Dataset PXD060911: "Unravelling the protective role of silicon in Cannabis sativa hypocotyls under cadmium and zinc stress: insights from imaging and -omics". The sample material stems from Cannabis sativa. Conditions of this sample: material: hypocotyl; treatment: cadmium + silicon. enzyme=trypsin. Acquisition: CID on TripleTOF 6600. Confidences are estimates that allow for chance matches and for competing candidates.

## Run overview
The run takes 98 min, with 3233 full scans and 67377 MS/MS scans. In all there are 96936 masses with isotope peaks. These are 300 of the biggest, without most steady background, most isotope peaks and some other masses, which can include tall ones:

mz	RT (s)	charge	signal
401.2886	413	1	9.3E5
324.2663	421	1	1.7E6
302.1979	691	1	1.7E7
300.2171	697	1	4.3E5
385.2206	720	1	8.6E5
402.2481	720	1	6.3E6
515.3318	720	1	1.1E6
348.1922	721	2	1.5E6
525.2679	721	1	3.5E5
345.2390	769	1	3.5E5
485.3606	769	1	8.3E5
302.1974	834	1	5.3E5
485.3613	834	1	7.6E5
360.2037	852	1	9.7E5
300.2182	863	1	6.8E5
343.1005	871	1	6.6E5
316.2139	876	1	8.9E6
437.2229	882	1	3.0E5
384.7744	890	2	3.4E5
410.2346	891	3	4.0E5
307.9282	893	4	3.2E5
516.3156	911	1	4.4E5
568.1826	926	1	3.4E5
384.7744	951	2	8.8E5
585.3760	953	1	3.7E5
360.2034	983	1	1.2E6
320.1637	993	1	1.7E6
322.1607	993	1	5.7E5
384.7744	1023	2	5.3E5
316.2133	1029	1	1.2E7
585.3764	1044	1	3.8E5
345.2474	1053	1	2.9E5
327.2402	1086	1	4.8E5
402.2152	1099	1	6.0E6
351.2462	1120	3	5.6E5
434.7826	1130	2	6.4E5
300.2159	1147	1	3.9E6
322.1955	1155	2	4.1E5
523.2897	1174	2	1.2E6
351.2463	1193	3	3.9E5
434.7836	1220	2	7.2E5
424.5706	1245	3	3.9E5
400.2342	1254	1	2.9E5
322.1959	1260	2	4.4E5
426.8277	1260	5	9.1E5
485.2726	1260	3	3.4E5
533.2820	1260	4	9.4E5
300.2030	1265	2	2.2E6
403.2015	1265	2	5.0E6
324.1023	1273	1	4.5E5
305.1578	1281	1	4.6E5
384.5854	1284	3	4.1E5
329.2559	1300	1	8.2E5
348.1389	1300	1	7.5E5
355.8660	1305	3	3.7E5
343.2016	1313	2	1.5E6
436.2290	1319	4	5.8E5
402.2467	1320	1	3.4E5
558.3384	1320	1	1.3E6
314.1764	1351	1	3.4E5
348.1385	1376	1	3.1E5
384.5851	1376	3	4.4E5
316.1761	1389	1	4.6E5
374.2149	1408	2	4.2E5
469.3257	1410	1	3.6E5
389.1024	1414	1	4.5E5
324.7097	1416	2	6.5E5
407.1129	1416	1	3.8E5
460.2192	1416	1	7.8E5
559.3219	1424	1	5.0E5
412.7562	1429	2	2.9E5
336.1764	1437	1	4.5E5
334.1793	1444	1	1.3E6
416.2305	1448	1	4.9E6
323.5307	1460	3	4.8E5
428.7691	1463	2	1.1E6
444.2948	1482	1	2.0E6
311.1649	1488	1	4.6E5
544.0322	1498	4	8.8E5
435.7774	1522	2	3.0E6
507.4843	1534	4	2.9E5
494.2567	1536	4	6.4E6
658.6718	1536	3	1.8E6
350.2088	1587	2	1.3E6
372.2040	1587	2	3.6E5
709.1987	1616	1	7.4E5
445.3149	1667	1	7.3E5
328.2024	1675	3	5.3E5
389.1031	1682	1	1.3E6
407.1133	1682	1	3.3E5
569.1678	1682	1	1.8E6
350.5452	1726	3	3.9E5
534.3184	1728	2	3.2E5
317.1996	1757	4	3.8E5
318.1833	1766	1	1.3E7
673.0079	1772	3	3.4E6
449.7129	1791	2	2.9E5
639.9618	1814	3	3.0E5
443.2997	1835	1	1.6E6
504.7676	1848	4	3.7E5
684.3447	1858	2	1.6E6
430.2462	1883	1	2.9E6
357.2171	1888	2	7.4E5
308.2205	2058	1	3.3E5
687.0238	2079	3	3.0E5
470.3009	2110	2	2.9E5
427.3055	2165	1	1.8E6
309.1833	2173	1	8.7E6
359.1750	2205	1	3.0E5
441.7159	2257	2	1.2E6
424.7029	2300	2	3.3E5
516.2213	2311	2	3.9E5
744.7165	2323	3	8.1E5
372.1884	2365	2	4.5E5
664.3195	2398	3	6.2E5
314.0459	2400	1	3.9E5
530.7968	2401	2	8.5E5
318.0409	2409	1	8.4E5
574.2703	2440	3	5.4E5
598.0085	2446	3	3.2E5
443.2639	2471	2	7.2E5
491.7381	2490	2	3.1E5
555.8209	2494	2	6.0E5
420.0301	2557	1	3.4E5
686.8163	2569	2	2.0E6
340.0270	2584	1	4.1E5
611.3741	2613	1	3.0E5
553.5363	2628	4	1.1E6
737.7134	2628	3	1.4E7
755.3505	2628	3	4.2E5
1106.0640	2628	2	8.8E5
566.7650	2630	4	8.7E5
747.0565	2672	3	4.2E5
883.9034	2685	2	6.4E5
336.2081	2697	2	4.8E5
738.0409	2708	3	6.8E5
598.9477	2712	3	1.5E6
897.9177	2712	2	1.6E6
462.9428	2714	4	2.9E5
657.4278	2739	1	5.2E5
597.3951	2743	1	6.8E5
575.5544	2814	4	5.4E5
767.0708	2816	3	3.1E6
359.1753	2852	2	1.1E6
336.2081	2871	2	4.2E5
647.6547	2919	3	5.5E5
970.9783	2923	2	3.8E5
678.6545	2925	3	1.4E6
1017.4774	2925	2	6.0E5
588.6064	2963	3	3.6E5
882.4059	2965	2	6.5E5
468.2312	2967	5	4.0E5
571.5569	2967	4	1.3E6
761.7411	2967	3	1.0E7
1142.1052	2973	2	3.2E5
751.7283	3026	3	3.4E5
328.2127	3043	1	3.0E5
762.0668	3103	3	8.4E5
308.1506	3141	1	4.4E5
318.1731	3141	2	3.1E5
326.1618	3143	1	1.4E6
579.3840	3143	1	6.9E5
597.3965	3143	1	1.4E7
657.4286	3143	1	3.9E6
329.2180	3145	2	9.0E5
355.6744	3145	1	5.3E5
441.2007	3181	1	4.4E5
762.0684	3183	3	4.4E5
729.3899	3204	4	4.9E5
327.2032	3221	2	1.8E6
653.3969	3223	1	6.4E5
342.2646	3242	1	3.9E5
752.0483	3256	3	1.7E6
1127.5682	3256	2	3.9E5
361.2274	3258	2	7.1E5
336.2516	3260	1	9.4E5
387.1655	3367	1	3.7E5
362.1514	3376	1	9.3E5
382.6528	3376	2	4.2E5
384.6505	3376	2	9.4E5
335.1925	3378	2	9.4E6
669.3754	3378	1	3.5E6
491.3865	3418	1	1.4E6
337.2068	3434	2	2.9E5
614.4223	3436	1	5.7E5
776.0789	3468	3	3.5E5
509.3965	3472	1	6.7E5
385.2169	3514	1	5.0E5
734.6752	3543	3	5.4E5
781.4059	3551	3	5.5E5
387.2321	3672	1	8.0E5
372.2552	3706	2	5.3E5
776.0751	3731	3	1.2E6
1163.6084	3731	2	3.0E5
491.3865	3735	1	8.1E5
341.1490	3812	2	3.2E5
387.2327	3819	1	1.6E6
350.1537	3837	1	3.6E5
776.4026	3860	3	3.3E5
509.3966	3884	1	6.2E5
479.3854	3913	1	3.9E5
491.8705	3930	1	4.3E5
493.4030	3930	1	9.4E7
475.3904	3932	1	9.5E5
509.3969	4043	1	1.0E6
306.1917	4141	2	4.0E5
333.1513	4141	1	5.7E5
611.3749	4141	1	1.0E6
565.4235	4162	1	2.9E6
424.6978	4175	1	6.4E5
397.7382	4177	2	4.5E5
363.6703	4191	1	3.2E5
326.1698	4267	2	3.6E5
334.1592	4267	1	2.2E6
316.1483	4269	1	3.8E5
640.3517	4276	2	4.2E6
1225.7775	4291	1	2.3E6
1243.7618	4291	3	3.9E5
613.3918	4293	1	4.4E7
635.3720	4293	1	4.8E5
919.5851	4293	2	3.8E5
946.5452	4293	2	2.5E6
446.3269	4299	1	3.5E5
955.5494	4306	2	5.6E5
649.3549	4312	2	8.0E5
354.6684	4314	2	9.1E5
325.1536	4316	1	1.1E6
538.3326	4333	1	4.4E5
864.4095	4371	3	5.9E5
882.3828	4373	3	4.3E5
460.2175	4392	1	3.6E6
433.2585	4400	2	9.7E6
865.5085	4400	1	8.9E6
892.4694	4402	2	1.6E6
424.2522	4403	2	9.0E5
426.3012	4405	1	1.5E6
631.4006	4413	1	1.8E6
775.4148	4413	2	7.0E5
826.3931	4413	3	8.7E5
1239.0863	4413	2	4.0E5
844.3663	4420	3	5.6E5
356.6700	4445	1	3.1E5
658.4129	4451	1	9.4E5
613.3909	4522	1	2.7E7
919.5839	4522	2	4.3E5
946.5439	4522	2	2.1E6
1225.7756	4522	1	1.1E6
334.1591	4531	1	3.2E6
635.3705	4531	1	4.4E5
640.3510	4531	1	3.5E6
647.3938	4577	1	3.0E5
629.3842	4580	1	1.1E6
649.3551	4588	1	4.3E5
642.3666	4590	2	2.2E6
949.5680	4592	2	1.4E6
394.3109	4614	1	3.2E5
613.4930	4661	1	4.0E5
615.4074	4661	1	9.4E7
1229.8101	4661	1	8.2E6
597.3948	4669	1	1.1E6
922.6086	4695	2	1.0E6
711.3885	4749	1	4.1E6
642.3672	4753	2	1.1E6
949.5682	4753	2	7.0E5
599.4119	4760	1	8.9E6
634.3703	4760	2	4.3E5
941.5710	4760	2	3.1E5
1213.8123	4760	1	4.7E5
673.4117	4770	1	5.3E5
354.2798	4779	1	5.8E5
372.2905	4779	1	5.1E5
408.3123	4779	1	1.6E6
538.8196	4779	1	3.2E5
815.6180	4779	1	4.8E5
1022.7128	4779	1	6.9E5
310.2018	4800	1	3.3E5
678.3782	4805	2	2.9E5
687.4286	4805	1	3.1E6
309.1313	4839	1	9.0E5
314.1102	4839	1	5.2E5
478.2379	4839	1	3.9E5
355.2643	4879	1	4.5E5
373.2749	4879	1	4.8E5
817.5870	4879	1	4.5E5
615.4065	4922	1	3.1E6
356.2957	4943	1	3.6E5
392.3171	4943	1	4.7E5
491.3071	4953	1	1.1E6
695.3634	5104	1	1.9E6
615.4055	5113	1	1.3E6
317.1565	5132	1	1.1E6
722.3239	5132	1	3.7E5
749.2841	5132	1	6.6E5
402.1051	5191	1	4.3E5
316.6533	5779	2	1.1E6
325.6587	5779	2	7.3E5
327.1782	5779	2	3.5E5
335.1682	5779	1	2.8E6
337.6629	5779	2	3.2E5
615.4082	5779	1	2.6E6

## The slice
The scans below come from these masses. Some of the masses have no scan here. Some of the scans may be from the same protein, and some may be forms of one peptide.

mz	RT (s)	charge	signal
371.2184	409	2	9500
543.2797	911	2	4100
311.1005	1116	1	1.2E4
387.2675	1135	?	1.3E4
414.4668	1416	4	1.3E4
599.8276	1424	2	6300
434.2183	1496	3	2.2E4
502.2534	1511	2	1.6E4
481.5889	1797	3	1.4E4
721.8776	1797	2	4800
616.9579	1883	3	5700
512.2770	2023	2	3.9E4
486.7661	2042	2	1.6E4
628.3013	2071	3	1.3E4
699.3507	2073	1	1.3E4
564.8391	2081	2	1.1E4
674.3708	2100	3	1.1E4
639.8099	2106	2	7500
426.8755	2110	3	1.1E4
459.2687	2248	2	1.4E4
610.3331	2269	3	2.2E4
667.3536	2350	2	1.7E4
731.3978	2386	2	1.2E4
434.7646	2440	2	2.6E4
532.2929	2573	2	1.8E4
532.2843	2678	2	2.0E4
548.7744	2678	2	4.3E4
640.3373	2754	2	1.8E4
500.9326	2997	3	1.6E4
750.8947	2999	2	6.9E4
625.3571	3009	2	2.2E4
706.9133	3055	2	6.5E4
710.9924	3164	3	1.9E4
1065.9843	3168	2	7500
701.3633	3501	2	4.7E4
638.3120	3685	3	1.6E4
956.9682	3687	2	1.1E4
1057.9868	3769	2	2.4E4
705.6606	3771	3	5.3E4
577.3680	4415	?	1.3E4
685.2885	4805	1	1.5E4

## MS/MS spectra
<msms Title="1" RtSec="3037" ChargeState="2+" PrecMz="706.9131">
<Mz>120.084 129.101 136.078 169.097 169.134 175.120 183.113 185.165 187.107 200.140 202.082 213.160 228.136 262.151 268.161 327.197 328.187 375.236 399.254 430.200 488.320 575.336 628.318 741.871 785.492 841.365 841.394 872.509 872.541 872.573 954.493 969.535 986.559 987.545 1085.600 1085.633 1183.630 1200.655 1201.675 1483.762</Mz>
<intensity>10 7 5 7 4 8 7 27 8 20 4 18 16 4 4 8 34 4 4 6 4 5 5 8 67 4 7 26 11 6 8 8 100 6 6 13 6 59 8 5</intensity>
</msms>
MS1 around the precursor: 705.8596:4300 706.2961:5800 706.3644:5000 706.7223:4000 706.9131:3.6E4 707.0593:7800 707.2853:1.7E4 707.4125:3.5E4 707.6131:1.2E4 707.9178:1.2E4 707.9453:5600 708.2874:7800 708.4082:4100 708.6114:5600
Peak identities: y1 +R 175.12 | y2 +S 262.15 | y3 +I 375.24 | y4 +I 488.32 | y7 +PLS 785.49 | y8 +S 872.51 | y9 +N 986.56 | y10 +V 1085.63 | y11 +D 1200.66 | b2 +LV 213.16 | b3 +D 328.19 | b6 +VNS 628.32 | y9-NH3 969.54 | y11-NH3 1183.63 | a2 185.17 | int NS 202.08
Hits:
1) LVDVNSPLSIISR, very high, 99%

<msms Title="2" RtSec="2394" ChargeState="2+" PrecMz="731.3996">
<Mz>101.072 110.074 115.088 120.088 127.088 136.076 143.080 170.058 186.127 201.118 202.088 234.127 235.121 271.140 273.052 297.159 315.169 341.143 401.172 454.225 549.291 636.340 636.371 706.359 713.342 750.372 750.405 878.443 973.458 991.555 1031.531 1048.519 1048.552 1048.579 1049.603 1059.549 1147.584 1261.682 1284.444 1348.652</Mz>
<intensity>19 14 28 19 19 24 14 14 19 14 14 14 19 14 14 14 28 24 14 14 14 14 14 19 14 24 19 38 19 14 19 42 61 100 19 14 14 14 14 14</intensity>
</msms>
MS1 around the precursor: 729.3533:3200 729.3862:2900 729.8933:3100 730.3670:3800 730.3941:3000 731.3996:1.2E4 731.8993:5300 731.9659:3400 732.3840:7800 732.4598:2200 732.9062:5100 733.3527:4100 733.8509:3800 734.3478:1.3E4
Peak identities: y5 636.34 | y7 +QN 878.44 | y9 +GI 1048.55 | y11 +NV 1261.68 | b3 +ISN 315.17 | y9-NH3 1031.53 | b3-H2O 297.16 | b5-NH3 454.23 | int NVG 271.14 | immonium Q 101.07
Hits:
1) ISNVGIQNSLNFR, low, 45%
2) ISNVGLQNSLNFR, low, 45%

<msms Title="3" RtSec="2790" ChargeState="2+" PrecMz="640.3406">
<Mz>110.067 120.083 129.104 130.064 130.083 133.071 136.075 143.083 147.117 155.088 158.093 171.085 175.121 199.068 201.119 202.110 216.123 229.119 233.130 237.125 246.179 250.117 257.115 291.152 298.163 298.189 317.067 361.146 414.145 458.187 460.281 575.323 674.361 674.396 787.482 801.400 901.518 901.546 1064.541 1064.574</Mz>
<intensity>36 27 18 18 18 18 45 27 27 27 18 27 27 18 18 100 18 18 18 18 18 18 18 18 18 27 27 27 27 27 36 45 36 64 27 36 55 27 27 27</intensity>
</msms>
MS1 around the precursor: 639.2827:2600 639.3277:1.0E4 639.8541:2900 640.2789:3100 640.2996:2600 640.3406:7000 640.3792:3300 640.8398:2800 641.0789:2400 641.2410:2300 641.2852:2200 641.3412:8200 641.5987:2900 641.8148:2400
Peak identities: y1 +R 175.12 | y4 +ALT 460.28 | y5 +D 575.32 | y6 +V 674.40 | y7 +L 787.48 | y8 +N 901.52 | y9 +Y 1064.57 | y1-NH3 158.09 | b2-NH3 199.07 | b3-H2O 361.15 | immonium Y 136.08
Hits:
1) NTYNLVDALTR, very high, 99%

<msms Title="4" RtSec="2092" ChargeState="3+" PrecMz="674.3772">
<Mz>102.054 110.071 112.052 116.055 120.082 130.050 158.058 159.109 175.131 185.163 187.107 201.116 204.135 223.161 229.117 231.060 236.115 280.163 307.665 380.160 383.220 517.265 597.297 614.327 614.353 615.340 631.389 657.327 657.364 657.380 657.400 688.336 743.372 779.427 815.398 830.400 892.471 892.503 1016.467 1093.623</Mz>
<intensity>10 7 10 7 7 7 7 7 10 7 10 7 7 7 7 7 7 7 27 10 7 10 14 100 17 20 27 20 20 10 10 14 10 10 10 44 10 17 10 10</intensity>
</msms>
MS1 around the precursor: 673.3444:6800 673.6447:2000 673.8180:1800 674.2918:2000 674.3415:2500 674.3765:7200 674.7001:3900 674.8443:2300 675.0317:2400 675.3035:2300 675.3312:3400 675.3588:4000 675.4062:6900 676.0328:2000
Peak identities: y5 517.27 | y6 +P 614.33 | y6^2 307.67 | y7 +E 743.37 | y8 +S 830.40 | b9 892.50 | y6-NH3 597.30 | int SV 187.11 | immonium E 102.05 | immonium H 110.07
Hits:
1) VTSPHSLGILSVSEPPSSAR, high, 90%

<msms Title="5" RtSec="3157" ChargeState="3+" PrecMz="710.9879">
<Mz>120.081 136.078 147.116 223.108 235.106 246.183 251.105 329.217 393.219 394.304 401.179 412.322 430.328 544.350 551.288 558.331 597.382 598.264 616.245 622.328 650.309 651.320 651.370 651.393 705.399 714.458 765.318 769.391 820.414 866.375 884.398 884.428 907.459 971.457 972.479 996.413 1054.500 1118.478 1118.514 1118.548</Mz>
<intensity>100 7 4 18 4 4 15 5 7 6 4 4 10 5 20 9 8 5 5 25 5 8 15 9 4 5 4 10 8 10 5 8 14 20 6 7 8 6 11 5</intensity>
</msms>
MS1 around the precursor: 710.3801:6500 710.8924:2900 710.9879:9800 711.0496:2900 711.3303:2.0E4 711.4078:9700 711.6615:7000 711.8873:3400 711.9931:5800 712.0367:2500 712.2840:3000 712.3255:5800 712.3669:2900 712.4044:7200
Peak identities: y1 +K 147.12 | y2 +V 246.18 | y3 +M[Oxidation] 393.22 | y5 +SA 551.29 | y6 +A 622.33 | y7 +F 769.39 | y8 +D 884.43 | y9 +S 971.46 | y10 +F 1118.51 | b2 +SY 251.11 | b7 765.32 | b8 +T 866.38 | y6-CH4SO 558.33 | y7-CH4SO 705.40 | y9-CH4SO 907.46 | b9-NH3 996.41 | a2 223.11 | int SNAQ 401.18 | immonium F 120.08 | immonium Y 136.08
Hits:
1) SYSNAQNTFFSDFASAM[Oxidation]VK, very high, 99%

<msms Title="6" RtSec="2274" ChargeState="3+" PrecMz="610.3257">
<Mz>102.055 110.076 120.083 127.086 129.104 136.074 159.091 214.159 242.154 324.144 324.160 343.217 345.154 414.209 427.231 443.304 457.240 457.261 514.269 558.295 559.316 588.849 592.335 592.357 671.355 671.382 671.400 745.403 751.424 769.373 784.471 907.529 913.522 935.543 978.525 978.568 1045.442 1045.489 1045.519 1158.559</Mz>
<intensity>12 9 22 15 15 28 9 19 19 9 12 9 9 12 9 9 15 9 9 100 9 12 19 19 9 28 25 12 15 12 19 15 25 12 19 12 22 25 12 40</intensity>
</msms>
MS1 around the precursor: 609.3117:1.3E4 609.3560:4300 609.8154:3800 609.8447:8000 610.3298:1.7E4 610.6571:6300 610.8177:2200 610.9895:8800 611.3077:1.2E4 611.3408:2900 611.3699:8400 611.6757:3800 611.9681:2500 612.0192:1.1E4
Peak identities: y5 558.30 | y6 +L 671.38 | y7 +I 784.47 | y8 +E 913.52 | y8^2 457.26 | b7 769.37 | b9 +FE 1045.49 | b10 +I 1158.56 | immonium E 102.06 | immonium F 120.08
Hits:
1) KSEPEPTFEILTNPAR, high, 90%

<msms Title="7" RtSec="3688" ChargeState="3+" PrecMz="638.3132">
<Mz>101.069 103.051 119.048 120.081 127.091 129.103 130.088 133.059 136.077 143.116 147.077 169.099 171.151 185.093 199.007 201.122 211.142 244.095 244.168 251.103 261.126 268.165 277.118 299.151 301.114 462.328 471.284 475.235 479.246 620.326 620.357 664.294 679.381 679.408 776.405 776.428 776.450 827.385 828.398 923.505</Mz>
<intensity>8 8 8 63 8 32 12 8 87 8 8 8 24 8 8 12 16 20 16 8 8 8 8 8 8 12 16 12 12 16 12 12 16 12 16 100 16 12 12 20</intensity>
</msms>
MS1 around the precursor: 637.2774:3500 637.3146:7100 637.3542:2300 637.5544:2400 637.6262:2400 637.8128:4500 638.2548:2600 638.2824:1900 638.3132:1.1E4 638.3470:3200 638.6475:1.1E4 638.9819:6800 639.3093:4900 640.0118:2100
Peak identities: y6 679.38 | y7 +P 776.43 | y8 +F 923.51 | b2 +DQ 244.10 | b6 664.29 | y1-H2O 129.10 | y1-NH3 130.09 | int PS 185.09 | int SL 201.12 | int SY 251.10 | immonium F 120.08 | immonium Y 136.08
Hits:
1) DQIGSYYYFPSLGFQK, high, 90%

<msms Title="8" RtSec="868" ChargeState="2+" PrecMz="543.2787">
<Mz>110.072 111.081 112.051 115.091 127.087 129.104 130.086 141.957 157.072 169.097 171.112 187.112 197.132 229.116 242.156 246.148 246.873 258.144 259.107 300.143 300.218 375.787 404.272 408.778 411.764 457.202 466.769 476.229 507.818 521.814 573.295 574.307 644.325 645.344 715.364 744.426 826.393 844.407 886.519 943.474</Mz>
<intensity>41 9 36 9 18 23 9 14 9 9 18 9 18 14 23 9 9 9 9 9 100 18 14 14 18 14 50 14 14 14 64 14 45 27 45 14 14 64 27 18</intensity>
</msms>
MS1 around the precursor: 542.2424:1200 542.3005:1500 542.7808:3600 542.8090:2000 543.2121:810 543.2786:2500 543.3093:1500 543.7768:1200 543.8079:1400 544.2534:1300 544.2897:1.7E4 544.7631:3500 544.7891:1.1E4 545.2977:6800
Peak identities: y4 476.23 | y5 +P 573.30 | y6 +A 644.33 | y7 +A 715.36 | y8 +E 844.41 | y9 +V 943.47 | y1-H2O 129.10 | y1-NH3 130.09 | y2-H2O 258.14 | y8-H2O 826.39
Hits:
1) AAVEAAPAEEK, very high, 98%

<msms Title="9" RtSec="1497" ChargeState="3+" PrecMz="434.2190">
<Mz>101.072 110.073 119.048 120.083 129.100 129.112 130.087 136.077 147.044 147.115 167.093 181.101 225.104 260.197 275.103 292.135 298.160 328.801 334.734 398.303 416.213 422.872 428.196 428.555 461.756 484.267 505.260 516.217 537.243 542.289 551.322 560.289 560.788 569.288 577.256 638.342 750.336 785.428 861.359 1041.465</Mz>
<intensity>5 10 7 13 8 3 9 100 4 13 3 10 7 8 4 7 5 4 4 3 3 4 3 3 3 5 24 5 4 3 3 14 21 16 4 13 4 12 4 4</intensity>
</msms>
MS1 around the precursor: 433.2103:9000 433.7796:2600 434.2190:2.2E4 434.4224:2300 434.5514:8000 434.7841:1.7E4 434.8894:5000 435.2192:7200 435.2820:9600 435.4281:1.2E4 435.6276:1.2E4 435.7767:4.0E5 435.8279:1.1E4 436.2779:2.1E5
Peak identities: y1 +K 147.12 | y2 +I 260.20 | y4 +QY 551.32 | y5 +S 638.34 | y6 +F 785.43 | y8^2 +SH 505.26 | y9^2 +Q 569.29 | b2 +YQ 292.14 | b4 +SH 516.22 | y1-NH3 130.09 | y9-H2O^2 560.29 | b2-NH3 275.10 | b7-NH3 861.36 | immonium Q 101.07 | immonium H 110.07 | immonium F 120.08 | immonium Y 136.08
Hits:
1) YQSHFSQYIK, very high, 99%

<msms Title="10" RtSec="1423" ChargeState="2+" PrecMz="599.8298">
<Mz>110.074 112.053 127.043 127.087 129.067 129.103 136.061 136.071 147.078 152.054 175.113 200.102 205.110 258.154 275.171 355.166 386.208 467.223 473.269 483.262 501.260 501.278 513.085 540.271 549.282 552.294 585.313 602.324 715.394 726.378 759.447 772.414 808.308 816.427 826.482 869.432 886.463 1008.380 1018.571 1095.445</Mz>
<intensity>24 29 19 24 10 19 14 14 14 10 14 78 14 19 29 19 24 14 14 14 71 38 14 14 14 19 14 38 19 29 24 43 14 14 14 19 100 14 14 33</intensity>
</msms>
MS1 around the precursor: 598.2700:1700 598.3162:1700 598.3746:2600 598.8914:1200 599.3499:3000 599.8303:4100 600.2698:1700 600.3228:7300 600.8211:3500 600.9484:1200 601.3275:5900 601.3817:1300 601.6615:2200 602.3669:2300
Peak identities: y2 +QK 275.17 | y4 +PE 501.26 | y5 +T 602.32 | y6 +L 715.39 | y7 +G 772.41 | y8 +N 886.46 | b2 +AG 129.07 | b3 +A 200.10 | y1-H2O 129.10 | y3-H2O 386.21 | y4-H2O 483.26 | y8-NH3 869.43 | b6-NH3 467.22
Hits:
1) AGALNGLTPEQK, very high, 99%

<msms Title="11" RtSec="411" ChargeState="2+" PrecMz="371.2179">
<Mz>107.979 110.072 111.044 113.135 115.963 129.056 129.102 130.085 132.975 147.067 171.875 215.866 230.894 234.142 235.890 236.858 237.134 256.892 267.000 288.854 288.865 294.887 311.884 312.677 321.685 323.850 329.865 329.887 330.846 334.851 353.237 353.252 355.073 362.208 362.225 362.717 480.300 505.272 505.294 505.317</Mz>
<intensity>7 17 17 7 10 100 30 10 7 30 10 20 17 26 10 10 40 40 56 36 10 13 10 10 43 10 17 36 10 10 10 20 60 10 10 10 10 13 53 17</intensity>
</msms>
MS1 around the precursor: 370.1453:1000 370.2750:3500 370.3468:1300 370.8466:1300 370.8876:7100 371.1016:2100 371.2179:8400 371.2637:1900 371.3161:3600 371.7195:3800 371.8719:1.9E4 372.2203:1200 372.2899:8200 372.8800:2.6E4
Peak identities: y2 +SK 234.14 | y5 +SAI 505.29 | y6^2 +H 321.69 | b2 +VH 237.13 | y1-H2O 129.10 | y1-NH3 130.09 | y6-H2O^2 312.68 | precursor-H2O^2 362.21 | immonium H 110.07
Hits:
1) VHSAISK, moderate, 80%

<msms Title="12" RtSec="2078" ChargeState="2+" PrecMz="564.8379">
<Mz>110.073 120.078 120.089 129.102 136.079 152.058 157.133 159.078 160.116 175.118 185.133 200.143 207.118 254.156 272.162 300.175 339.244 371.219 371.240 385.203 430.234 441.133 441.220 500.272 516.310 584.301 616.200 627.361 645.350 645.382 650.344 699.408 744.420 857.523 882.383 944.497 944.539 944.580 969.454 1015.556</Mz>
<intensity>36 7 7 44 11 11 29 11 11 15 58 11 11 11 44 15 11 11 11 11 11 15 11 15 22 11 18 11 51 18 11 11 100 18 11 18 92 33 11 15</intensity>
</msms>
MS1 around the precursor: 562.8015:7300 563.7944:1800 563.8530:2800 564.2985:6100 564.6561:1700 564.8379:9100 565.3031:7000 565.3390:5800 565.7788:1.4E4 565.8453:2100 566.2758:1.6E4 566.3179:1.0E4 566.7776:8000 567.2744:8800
Peak identities: y5 516.31 | y6 +E 645.35 | y7 +V 744.42 | y8 +L 857.52 | y9 +S 944.54 | b3 +IAS 272.16 | y1-H2O 129.10 | a2 157.13 | int AS 159.08
Hits:
1) IASLVEAANLK, high, 90%

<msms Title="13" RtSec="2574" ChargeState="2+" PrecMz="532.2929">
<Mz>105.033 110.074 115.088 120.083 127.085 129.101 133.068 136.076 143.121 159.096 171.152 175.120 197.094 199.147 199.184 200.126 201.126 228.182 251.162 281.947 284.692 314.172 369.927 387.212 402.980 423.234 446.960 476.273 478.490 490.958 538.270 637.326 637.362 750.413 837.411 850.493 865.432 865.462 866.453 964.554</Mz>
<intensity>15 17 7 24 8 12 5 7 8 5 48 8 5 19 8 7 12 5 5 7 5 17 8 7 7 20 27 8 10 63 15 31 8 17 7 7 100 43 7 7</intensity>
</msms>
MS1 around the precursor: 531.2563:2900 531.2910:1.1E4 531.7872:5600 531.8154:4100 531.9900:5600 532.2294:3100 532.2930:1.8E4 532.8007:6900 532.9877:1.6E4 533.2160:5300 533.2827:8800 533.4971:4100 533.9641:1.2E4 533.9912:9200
Peak identities: y1 +R 175.12 | y3 +TF 423.23 | y4 +D 538.27 | y5 +V 637.33 | y6 +I 750.41 | y7 +D 865.43 | b2 +VV 199.15 | b3 +D 314.17 | a2 171.15 | immonium F 120.08
Hits:
1) VVDIVDTFR, high, 90%

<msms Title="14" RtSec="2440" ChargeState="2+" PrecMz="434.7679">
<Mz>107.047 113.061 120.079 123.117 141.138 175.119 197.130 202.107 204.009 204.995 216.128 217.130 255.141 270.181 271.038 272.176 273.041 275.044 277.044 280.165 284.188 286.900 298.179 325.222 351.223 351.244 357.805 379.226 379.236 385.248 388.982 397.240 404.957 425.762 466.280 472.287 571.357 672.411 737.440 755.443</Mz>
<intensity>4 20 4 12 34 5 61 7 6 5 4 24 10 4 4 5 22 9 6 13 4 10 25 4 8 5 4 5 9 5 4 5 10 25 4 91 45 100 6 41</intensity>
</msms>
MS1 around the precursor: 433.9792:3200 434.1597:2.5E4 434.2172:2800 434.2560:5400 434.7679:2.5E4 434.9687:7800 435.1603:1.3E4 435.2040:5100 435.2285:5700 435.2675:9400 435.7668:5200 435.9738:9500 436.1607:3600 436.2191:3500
Peak identities: y1 +R 175.12 | y4 +PSI 472.29 | y5 +V 571.36 | y6 +T 672.41 | b2 +VP 197.13 | b3 +T 298.18 | b4 +V 397.24 | b3-H2O 280.17 | b4-H2O 379.24 | a3 270.18 | precursor-H2O^2 425.76
Hits:
1) VPTVPSIR, high, 90%

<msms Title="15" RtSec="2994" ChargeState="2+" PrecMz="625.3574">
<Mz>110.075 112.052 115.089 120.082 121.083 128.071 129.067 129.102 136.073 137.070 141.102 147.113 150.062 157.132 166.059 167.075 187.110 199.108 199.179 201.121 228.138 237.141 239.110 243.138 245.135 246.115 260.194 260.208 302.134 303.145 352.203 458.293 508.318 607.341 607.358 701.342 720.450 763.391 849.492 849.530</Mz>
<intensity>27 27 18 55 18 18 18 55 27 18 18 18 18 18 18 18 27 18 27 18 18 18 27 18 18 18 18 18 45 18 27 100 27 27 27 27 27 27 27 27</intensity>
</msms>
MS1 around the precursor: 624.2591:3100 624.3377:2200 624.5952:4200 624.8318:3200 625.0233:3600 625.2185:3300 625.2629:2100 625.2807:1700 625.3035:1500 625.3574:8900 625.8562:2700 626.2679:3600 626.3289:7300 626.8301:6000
Peak identities: y1 +K 147.11 | y4 +FLT 508.32 | y7 +ELV 849.49 | b2 +VS 187.11 | b3 +D 302.13 | y1-H2O 129.10 | immonium F 120.08
Hits:
1) VSDVELVFLTK, high, 95%

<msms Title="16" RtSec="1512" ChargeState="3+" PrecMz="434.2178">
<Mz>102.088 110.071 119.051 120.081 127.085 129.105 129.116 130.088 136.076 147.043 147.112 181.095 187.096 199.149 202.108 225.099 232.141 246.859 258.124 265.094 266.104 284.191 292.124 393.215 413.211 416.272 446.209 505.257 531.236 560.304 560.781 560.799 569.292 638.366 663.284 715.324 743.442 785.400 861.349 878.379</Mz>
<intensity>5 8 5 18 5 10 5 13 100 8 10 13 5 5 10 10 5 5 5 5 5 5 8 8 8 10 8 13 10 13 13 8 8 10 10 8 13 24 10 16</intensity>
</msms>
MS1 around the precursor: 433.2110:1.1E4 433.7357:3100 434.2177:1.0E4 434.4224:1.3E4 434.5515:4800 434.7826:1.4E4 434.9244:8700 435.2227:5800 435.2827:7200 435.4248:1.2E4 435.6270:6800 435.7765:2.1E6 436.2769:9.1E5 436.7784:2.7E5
The same precursor as scan 9 and at about the same time. Shared peaks include scan 9's y1, y8^2 and y9^2.
Peak identities: y1 +K 147.11 | y6^2 393.22 | y8^2 +SH 505.26 | y9^2 +Q 569.29 | b2 +YQ 292.12 | b5 +SHF 663.28 | b7 +SQ 878.38 | y1-NH3 130.09 | y9-NH3^2 560.78 | b7-NH3 861.35 | int SH 225.10 | immonium H 110.07 | immonium F 120.08 | immonium Y 136.08
Hits:
1) YQSHFSQYIK, high, 95%

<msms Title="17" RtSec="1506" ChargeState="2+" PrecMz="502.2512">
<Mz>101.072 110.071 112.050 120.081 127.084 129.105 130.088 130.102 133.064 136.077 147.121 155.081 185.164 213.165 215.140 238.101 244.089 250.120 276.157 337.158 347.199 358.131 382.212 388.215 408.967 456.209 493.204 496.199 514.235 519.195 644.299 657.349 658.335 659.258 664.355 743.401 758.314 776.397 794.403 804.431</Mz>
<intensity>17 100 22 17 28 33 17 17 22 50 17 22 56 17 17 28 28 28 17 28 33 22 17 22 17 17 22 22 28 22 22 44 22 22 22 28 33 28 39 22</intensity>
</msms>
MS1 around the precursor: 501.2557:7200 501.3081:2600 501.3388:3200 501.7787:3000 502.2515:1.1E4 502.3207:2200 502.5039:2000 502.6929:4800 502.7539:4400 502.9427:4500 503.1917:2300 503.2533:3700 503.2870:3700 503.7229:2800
Peak identities: b4 496.20 | b5 +Y 659.26 | b6 +V 758.31 | y1-NH3 130.09 | immonium H 110.07 | immonium Y 136.08
Hits:
1) HGWDYVVK, moderate, 80%

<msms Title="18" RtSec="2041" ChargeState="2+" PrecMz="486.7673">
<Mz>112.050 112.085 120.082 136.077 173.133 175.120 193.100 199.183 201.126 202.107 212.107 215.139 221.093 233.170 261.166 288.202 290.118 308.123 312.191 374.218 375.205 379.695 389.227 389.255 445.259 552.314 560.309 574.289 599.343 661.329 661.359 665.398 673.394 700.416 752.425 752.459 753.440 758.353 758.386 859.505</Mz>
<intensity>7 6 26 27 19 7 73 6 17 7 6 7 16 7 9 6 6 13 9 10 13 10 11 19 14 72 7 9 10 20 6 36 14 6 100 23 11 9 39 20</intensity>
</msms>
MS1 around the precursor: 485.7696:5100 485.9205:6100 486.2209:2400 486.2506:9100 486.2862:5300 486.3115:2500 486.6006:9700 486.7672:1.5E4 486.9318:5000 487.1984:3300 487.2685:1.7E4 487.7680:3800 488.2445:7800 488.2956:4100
Peak identities: y1 +R 175.12 | y2 +I 288.20 | y3 +T 389.26 | y4 +Y 552.31 | y5 +L 665.40 | y6 +S 752.43 | b2 +GY 221.09 | b3 +S 308.12 | b3-H2O 290.12 | a2 193.10 | int TI 215.14 | immonium Y 136.08
Hits:
1) GYSLYTIR, very high, 99%

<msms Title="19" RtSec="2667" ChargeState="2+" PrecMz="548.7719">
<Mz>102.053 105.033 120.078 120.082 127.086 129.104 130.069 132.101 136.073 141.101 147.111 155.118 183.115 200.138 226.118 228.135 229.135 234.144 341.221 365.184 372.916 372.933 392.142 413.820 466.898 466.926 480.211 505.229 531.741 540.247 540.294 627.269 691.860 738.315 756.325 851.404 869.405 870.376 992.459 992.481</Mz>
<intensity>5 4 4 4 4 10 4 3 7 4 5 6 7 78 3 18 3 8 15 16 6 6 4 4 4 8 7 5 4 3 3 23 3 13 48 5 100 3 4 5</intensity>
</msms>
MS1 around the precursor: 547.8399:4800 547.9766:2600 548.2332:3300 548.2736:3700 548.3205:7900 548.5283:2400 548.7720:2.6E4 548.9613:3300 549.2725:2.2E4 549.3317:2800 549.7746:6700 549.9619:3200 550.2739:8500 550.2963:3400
Peak identities: y1 +K 147.11 | y2 +S 234.14 | y3 +M 365.18 | y4 +D 480.21 | y5 +F 627.27 | y6 +E 756.33 | y7 +L 869.41 | b2 +NL 228.14 | b3 +L 341.22 | y1-H2O 129.10 | y6-H2O 738.32 | y7-H2O 851.40 | a2 200.14 | precursor-NH3^2 540.25 | int EFD 392.14 | int LEFD 505.23 | immonium F 120.08
Hits:
1) NLLEFDMSK, very high, 99%

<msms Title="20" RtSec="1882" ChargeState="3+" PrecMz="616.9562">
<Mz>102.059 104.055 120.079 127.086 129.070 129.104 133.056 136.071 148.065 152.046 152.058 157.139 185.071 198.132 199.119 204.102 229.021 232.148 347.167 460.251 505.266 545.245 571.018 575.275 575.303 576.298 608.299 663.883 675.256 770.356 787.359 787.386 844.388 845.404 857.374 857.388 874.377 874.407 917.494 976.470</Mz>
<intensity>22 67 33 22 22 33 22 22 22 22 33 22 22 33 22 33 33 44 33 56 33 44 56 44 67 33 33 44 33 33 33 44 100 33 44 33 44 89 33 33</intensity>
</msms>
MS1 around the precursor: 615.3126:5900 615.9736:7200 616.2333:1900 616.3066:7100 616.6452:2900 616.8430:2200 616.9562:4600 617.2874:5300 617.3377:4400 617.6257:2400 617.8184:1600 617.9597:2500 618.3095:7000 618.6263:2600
Peak identities: y3 +DGR 347.17 | y4 +L 460.25 | y5 +D 575.28 | y8 +NGQ 874.41 | b5 545.25 | b7 +IE 787.39 | b8 +G 844.39 | y8-NH3 857.37 | b2-H2O 185.07 | b7-NH3 770.36 | immonium M 104.06
Hits:
1) AMRDAIEGMNGQDLDGR, high, 90%

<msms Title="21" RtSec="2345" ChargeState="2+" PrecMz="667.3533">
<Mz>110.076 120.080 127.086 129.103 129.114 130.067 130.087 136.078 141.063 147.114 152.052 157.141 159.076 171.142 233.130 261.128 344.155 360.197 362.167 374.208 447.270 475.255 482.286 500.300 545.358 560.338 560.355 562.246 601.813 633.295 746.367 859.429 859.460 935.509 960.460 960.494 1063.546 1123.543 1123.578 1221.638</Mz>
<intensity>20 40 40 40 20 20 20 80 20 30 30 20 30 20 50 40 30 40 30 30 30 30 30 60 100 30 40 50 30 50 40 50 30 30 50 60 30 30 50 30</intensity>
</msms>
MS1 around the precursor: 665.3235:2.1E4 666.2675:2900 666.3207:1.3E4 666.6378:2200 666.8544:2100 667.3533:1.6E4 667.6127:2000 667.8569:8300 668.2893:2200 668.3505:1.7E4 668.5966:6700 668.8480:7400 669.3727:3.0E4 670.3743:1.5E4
Peak identities: y1 +K 147.11 | y5 562.25 | y6 +A 633.30 | y7 +L 746.37 | y8 +L 859.46 | y9 +T 960.49 | y10 +Y 1123.58 | b3 +LPY 374.21 | b4 +T 475.26 | y1-H2O 129.10 | y1-NH3 130.09 | y11-H2O^2 601.81 | immonium Y 136.08
Hits:
1) LPYTLLADEGNK, very high, 99%

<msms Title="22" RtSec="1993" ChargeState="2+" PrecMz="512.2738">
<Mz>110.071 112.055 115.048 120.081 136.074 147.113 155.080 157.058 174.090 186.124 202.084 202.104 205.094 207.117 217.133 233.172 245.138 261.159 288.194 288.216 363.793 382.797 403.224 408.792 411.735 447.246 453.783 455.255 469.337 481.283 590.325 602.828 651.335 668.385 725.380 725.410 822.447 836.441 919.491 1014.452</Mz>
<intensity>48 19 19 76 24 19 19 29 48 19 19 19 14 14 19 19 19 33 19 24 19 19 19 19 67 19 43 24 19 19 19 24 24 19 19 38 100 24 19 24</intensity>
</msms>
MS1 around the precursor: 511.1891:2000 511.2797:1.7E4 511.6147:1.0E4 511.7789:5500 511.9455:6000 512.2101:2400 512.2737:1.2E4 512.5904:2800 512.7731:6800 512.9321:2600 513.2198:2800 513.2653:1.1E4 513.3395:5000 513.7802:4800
Peak identities: y1 +K 147.11 | y2 +N 261.16 | y5 +FFL 668.39 | y6 +G 725.41 | y7 +P 822.45 | y7^2 411.74 | y8^2 +S 455.26 | b2 +NS 202.08 | y7-NH3^2 403.22 | a2 174.09 | immonium F 120.08
Hits:
1) NSPGFFLNK, very high, 98%

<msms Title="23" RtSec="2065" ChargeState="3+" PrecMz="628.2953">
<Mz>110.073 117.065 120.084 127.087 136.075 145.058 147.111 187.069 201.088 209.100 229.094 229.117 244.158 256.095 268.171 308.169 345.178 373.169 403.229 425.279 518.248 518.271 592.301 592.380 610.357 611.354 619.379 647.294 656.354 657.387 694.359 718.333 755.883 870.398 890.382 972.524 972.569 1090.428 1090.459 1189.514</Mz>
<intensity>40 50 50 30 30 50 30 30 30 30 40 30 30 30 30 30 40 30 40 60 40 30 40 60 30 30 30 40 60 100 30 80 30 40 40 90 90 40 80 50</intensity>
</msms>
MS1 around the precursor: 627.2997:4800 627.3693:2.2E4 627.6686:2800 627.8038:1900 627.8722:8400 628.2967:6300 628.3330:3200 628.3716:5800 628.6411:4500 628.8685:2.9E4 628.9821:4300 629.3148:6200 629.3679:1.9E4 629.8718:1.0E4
Peak identities: y3 +IDR 403.23 | y4 +D 518.25 | y5 +E 647.29 | y6 +A 718.33 | y8 +GD 890.38 | y10 +AE 1090.46 | y11 +V 1189.51 | b2 +SG 145.06 | b4 +EV 373.17 | b7 +LAH 694.36 | b3-H2O 256.10 | a2 117.07 | a4 345.18 | int AHV 308.17 | immonium H 110.07
Hits:
1) SGEVLAHVAEGDAEDIDR, high, 90%

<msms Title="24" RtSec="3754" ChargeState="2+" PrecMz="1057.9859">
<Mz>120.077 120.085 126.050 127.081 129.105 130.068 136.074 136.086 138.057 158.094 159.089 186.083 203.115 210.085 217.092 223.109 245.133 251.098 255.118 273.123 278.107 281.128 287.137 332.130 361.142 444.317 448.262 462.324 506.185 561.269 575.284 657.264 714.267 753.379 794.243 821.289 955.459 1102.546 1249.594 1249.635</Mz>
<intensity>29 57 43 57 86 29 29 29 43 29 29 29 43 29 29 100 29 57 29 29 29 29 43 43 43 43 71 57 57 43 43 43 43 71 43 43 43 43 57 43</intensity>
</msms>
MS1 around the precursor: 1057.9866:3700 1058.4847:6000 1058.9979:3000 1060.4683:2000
Peak identities: y4 448.26 | y9 955.46 | y10 +F 1102.55 | y11 +F 1249.59 | b5-NH3 506.19 | a2 223.11 | int SNA 273.12 | immonium Y 136.07
Hits:
1) SYSNAQNTFFSDFASAMVK, high, 90%

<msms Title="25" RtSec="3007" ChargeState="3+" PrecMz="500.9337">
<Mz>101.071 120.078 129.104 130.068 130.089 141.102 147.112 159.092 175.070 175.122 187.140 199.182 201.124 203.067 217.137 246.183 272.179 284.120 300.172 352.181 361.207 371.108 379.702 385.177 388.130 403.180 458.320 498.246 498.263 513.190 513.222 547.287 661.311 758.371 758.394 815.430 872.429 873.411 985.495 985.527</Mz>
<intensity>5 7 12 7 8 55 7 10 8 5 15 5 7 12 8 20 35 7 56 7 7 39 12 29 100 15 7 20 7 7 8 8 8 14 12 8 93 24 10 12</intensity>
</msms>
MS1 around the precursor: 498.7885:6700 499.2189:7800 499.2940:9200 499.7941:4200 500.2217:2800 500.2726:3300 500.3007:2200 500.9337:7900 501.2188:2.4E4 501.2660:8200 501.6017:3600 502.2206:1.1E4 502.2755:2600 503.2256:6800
Peak identities: y1 +K 147.11 | y2 +V 246.18 | y3 +D 361.21 | y4 +W 547.29 | y6 +PN 758.39 | y6^2 379.70 | y8 +GG 872.43 | y9 +L 985.50 | b2 +DS 203.07 | b4 +VT 403.18 | y1-H2O 129.10 | b3-H2O 284.12 | b4-H2O 385.18 | b5-H2O 498.26 | a2 175.07 | immonium W 159.09
Hits:
1) DSVTILGGPNWDVK, very high, 99%

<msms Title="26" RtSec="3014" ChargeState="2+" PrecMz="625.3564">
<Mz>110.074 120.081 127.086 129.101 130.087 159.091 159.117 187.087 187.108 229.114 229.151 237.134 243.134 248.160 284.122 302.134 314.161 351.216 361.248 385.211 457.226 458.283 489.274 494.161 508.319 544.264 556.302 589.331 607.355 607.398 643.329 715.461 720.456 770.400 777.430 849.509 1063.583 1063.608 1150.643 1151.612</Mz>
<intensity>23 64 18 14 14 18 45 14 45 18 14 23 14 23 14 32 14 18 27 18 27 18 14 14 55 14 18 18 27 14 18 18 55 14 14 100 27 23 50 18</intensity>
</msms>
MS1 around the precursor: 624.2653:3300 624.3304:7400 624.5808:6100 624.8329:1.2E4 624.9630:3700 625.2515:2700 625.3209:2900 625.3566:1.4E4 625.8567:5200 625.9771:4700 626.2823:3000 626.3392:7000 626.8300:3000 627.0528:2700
The same precursor as scan 15 and at about the same time. Shared peaks include that scan's b2, b3, y4 and y7.
Peak identities: y2 +TK 248.16 | y3 +L 361.25 | y4 +F 508.32 | y6 +LV 720.46 | y7 +E 849.51 | y9 +DV 1063.61 | y10 +S 1150.64 | b2 +VS 187.11 | b3 +D 302.13 | b6 +VEL 643.33 | y1-H2O 129.10 | y1-NH3 130.09 | b3-H2O 284.12 | int EL 243.13 | int DVEL 457.23 | int ELVF 489.27 | immonium F 120.08
Hits:
1) VSDVELVFLTK, very high, 99%

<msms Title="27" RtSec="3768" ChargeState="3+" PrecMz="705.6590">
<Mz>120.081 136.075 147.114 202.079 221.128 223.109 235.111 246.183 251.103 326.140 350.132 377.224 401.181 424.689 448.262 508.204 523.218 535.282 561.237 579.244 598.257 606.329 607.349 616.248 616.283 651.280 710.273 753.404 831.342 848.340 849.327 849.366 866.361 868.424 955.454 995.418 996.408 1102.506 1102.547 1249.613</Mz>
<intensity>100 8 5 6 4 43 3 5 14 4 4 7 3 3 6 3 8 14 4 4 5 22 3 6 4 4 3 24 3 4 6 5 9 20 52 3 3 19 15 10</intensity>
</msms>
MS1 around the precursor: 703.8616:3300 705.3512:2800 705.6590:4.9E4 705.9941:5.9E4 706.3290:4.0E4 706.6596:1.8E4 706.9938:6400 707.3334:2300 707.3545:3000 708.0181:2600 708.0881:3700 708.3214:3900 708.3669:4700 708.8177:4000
The same neutral mass as scan 24, at another charge and at about the same time. The peaks in common include that scan's y4, y9 and y11.
Peak identities: y1 +K 147.11 | y2 +V 246.18 | y3 +M 377.22 | y4 +A 448.26 | y5 +S 535.28 | y6 +A 606.33 | y7 +F 753.40 | y8 +D 868.42 | y9 +S 955.45 | y10 +F 1102.51 | y11 +F 1249.61 | b2 +SY 251.10 | b5 +SNA 523.22 | b6 +Q 651.28 | b8 +NT 866.36 | y11-H2O^2 616.28 | b8-H2O 848.34 | b8-NH3 849.33 | b9-H2O 995.42 | b9-NH3 996.41 | a2 223.11 | int FS 235.11 | int SNAQ 401.18 | immonium F 120.08 | immonium Y 136.08
Hits:
1) SYSNAQNTFFSDFASAMVK, very high, 99%

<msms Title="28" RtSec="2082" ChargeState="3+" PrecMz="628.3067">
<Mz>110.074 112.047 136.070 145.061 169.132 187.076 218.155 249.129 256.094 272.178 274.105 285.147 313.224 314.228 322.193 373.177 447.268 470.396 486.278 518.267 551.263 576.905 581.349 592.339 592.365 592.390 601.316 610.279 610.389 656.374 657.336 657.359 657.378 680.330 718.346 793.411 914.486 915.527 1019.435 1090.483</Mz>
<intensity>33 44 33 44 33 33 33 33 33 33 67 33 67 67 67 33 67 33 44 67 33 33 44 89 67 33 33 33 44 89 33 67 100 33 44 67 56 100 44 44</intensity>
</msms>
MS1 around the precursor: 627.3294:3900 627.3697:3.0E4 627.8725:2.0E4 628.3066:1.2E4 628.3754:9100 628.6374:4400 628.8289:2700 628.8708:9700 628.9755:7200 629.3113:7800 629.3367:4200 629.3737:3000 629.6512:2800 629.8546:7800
The same precursor as scan 23 and at about the same time. Shared peaks include scan 23's b2, b4, y6 and y10.
Peak identities: y4 518.27 | y6 +AE 718.35 | y9 +EGD 1019.44 | y10 +A 1090.48 | b2 +SG 145.06 | b3 +E 274.11 | b4 +V 373.18 | b8 793.41 | b3-H2O 256.09 | int LAH 322.19 | immonium H 110.07
Hits:
1) SGEVLAHVAEGDAEDIDR, high, 90%

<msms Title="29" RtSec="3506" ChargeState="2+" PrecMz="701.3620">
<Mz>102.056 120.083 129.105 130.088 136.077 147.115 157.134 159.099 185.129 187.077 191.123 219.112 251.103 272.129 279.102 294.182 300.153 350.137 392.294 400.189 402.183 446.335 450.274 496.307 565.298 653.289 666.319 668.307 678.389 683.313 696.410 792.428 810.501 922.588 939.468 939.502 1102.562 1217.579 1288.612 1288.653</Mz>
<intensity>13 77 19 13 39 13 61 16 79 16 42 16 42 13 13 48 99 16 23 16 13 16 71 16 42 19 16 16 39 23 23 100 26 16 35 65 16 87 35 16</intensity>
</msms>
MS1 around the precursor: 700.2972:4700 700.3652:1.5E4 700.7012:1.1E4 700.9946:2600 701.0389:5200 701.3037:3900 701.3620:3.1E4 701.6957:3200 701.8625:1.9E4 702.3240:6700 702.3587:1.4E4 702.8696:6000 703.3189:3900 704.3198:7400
Peak identities: y1 +K 147.12 | y2 +F 294.18 | y4 +GV 450.27 | y5 +D 565.30 | y6 +I 678.39 | y7 +N 792.43 | y8 +F 939.50 | y9 +Y 1102.56 | y10 +D 1217.58 | y11 +A 1288.61 | b2 +LA 185.13 | b3 +D 300.15 | y1-NH3 130.09 | a2 157.13 | int ADY 350.14 | immonium F 120.08 | immonium Y 136.08
Hits:
1) LADYFNIDGVFK, very high, 99%

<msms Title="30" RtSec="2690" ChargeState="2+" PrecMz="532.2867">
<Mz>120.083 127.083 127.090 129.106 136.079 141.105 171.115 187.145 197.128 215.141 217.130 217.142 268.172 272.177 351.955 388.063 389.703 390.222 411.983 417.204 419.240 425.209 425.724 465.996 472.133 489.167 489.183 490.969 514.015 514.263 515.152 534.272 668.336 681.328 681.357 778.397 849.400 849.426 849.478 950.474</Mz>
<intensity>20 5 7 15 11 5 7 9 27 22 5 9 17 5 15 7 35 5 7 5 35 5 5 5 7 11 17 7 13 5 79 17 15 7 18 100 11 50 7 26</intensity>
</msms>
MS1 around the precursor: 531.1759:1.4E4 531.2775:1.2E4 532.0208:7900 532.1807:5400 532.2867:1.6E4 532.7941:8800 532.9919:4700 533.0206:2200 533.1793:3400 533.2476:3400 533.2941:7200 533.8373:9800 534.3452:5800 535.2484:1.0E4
Peak identities: y2 +PR 272.18 | y3 +F 419.24 | y4 +D 534.27 | y5 +F 681.33 | y6 +P 778.40 | y6^2 389.70 | y7 +A 849.43 | y7^2 425.21 | y8 +T 950.47 | b2 +LT 215.14 | b2-H2O 197.13 | a2 187.15 | immonium F 120.08
Hits:
1) LTAPFDFPR, very high, 99%

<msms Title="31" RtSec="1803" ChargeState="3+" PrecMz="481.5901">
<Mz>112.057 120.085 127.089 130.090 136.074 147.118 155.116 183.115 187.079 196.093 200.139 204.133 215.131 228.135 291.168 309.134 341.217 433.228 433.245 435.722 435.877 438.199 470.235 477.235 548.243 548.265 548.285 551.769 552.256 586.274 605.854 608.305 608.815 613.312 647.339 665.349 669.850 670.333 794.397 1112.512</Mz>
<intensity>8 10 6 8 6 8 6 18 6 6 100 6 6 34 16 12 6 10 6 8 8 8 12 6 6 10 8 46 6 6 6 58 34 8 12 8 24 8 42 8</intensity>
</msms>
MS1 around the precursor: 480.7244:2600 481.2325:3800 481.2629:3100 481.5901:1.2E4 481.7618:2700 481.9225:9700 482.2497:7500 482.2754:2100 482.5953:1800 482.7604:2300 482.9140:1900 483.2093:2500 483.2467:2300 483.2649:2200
Peak identities: y2 +GK 204.13 | y3 +S 291.17 | y5 +AA 433.25 | y6 +D 548.27 | y7 +V 647.34 | y8 +F 794.40 | y11^2 +NGH 551.77 | y12^2 +I 608.31 | b2 +NL 228.14 | b3 +I 341.22 | a2 200.14
Hits:
1) NLINGHFVDAASGK, very high, 99%

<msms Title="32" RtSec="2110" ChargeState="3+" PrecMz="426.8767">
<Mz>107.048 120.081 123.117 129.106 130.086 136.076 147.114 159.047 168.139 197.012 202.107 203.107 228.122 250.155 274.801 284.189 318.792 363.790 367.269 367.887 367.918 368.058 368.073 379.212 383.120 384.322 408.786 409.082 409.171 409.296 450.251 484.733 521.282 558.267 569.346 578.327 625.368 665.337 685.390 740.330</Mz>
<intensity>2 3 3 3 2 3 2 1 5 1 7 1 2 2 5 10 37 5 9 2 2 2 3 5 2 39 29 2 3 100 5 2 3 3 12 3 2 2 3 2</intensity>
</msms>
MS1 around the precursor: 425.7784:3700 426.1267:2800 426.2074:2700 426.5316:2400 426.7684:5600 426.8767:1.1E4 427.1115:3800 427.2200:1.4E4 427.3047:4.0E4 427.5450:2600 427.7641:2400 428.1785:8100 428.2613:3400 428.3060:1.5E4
Peak identities: y3 +FGR 379.21 | y4 +A 450.25 | y5 +A 521.28 | y7 +SG 665.34 | b7-H2O 740.33 | immonium F 120.08
Hits:
1) THFDLSGAAFGR, high, 90%

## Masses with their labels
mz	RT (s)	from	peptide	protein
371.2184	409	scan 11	VHSAISK (uncertain)	a variant or close relative of Peroxidase (A0A803QSK5), if the peptide is right
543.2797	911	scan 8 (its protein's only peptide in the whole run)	AAVEAAPAEEK	60S acidic ribosomal protein P3 (A0A7J6E4Y6) (rests on one peptide)
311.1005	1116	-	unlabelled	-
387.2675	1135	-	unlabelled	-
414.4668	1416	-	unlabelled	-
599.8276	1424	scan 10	AGALNGLTPEQK	FAS1 domain-containing protein (A0A803PWM8)
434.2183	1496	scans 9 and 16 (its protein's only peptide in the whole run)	YQSHFSQYIK	Uncharacterized protein (A0A7J6GXD7) (rests on one peptide)
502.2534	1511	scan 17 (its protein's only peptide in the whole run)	HGWDYVVK (uncertain)	NADH dehydrogenase [ubiquinone] iron-sulfur protein 4, mitochondrial (A0A7J6I4X0), if the peptide is right (rests on one peptide)
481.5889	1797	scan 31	NLINGHFVDAASGK	aldehyde dehydrogenase (NAD(+)) (A0A7J6EZ64)
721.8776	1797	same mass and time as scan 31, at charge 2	NLINGHFVDAASGK	aldehyde dehydrogenase (NAD(+)) (A0A7J6EZ64)
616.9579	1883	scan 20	AMRDAIEGMNGQDLDGR	RRM domain-containing protein (A0A803QY14)
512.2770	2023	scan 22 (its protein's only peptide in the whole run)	NSPGFFLNK	Patellin-3 (A0A7J6GRD1) (rests on one peptide)
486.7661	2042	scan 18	GYSLYTIR	FAS1 domain-containing protein (A0AB40EB65)
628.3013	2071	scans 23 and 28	SGEVLAHVAEGDAEDIDR	aldehyde dehydrogenase (NAD(+)) (A0A7J6EZ64)
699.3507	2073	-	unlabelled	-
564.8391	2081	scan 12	IASLVEAANLK	60S acidic ribosomal protein P1 (A0A803NTQ5)
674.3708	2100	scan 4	VTSPHSLGILSVSEPPSSAR	glucan endo-1,3-beta-D-glucosidase (A0A7J6E4K5)
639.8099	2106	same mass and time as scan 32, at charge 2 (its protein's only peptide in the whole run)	THFDLSGAAFGR	Uncharacterized protein (A0A7J6EKA5) (rests on one peptide)
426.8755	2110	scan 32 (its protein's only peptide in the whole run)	THFDLSGAAFGR	Uncharacterized protein (A0A7J6EKA5) (rests on one peptide)
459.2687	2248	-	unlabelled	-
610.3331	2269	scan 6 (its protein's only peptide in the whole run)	KSEPEPTFEILTNPAR	26S proteasome non-ATPase regulatory subunit 1 homolog (A0A803Q2K6) (rests on one peptide)
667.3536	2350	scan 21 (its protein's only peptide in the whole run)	LPYTLLADEGNK	Peroxiredoxin Q, chloroplastic (A0A7J6EIF3) (rests on one peptide)
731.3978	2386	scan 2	ISNVGIQNSLNFR (I or L uncertain)	L-ascorbate oxidase (A0A7J6EIS0)
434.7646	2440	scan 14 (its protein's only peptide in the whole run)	VPTVPSIR	Uncharacterized protein (A0A7J6G3J5) (rests on one peptide)
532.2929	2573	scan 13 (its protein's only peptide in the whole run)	VVDIVDTFR	Translationally-controlled tumor protein homolog (A0AB40EAI4) (rests on one peptide)
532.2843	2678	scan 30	LTAPFDFPR	EF-hand domain-containing protein (A0A7J6EPV8)
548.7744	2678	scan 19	NLLEFDMSK	Leucine-rich repeat-containing N-terminal plant-type domain-containing protein (A0A7J6I592)
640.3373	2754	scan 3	NTYNLVDALTR	L-ascorbate oxidase homolog (A0A803PF21)
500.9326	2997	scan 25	DSVTILGGPNWDVK	Peroxidase (A0A803QSK5)
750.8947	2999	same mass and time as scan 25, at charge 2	DSVTILGGPNWDVK	Peroxidase (A0A803QSK5)
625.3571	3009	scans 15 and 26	VSDVELVFLTK	fructokinase (A0A803Q2W0)
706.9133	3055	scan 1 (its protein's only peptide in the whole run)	LVDVNSPLSIISR	Heparanase-like protein 1 (A0A7J6I7W6) (rests on one peptide)
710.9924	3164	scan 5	SYSNAQNTFFSDFASAM[Oxidation]VK	Peroxidase (A0A803QSK5)
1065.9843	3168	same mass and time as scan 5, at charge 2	SYSNAQNTFFSDFASAM[Oxidation]VK	Peroxidase (A0A803QSK5)
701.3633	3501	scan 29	LADYFNIDGVFK	L-ascorbate oxidase (A0A7J6EIS0)
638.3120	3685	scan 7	DQIGSYYYFPSLGFQK	L-ascorbate oxidase (A0A7J6EIS0)
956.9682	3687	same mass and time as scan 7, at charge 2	DQIGSYYYFPSLGFQK	L-ascorbate oxidase (A0A7J6EIS0)
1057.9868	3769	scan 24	SYSNAQNTFFSDFASAMVK	Peroxidase (A0A803QSK5)
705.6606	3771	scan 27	SYSNAQNTFFSDFASAMVK	Peroxidase (A0A803QSK5)
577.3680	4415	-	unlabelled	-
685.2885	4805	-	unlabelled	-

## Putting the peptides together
- Scans 2, 7 and 29: 3 peptides of L-ascorbate oxidase (F8388_007146, A0A7J6EIS0). These scans cover residues 121-136, 217-229 and 383-394 of its 1442 residues.
- Scans 5, 24, 25 and 27: 2 peptides of Peroxidase (LOC115702218, A0A803QSK5). These scans cover residues 132-145 and 281-299 of its 321 residues. Scan 11 may belong here too.
- Scans 23, 28 and 31: 2 peptides of aldehyde dehydrogenase (NAD(+)) (G4B88_021762, A0A7J6EZ64). These scans cover residues 65-78 and 87-104 of its 543 residues.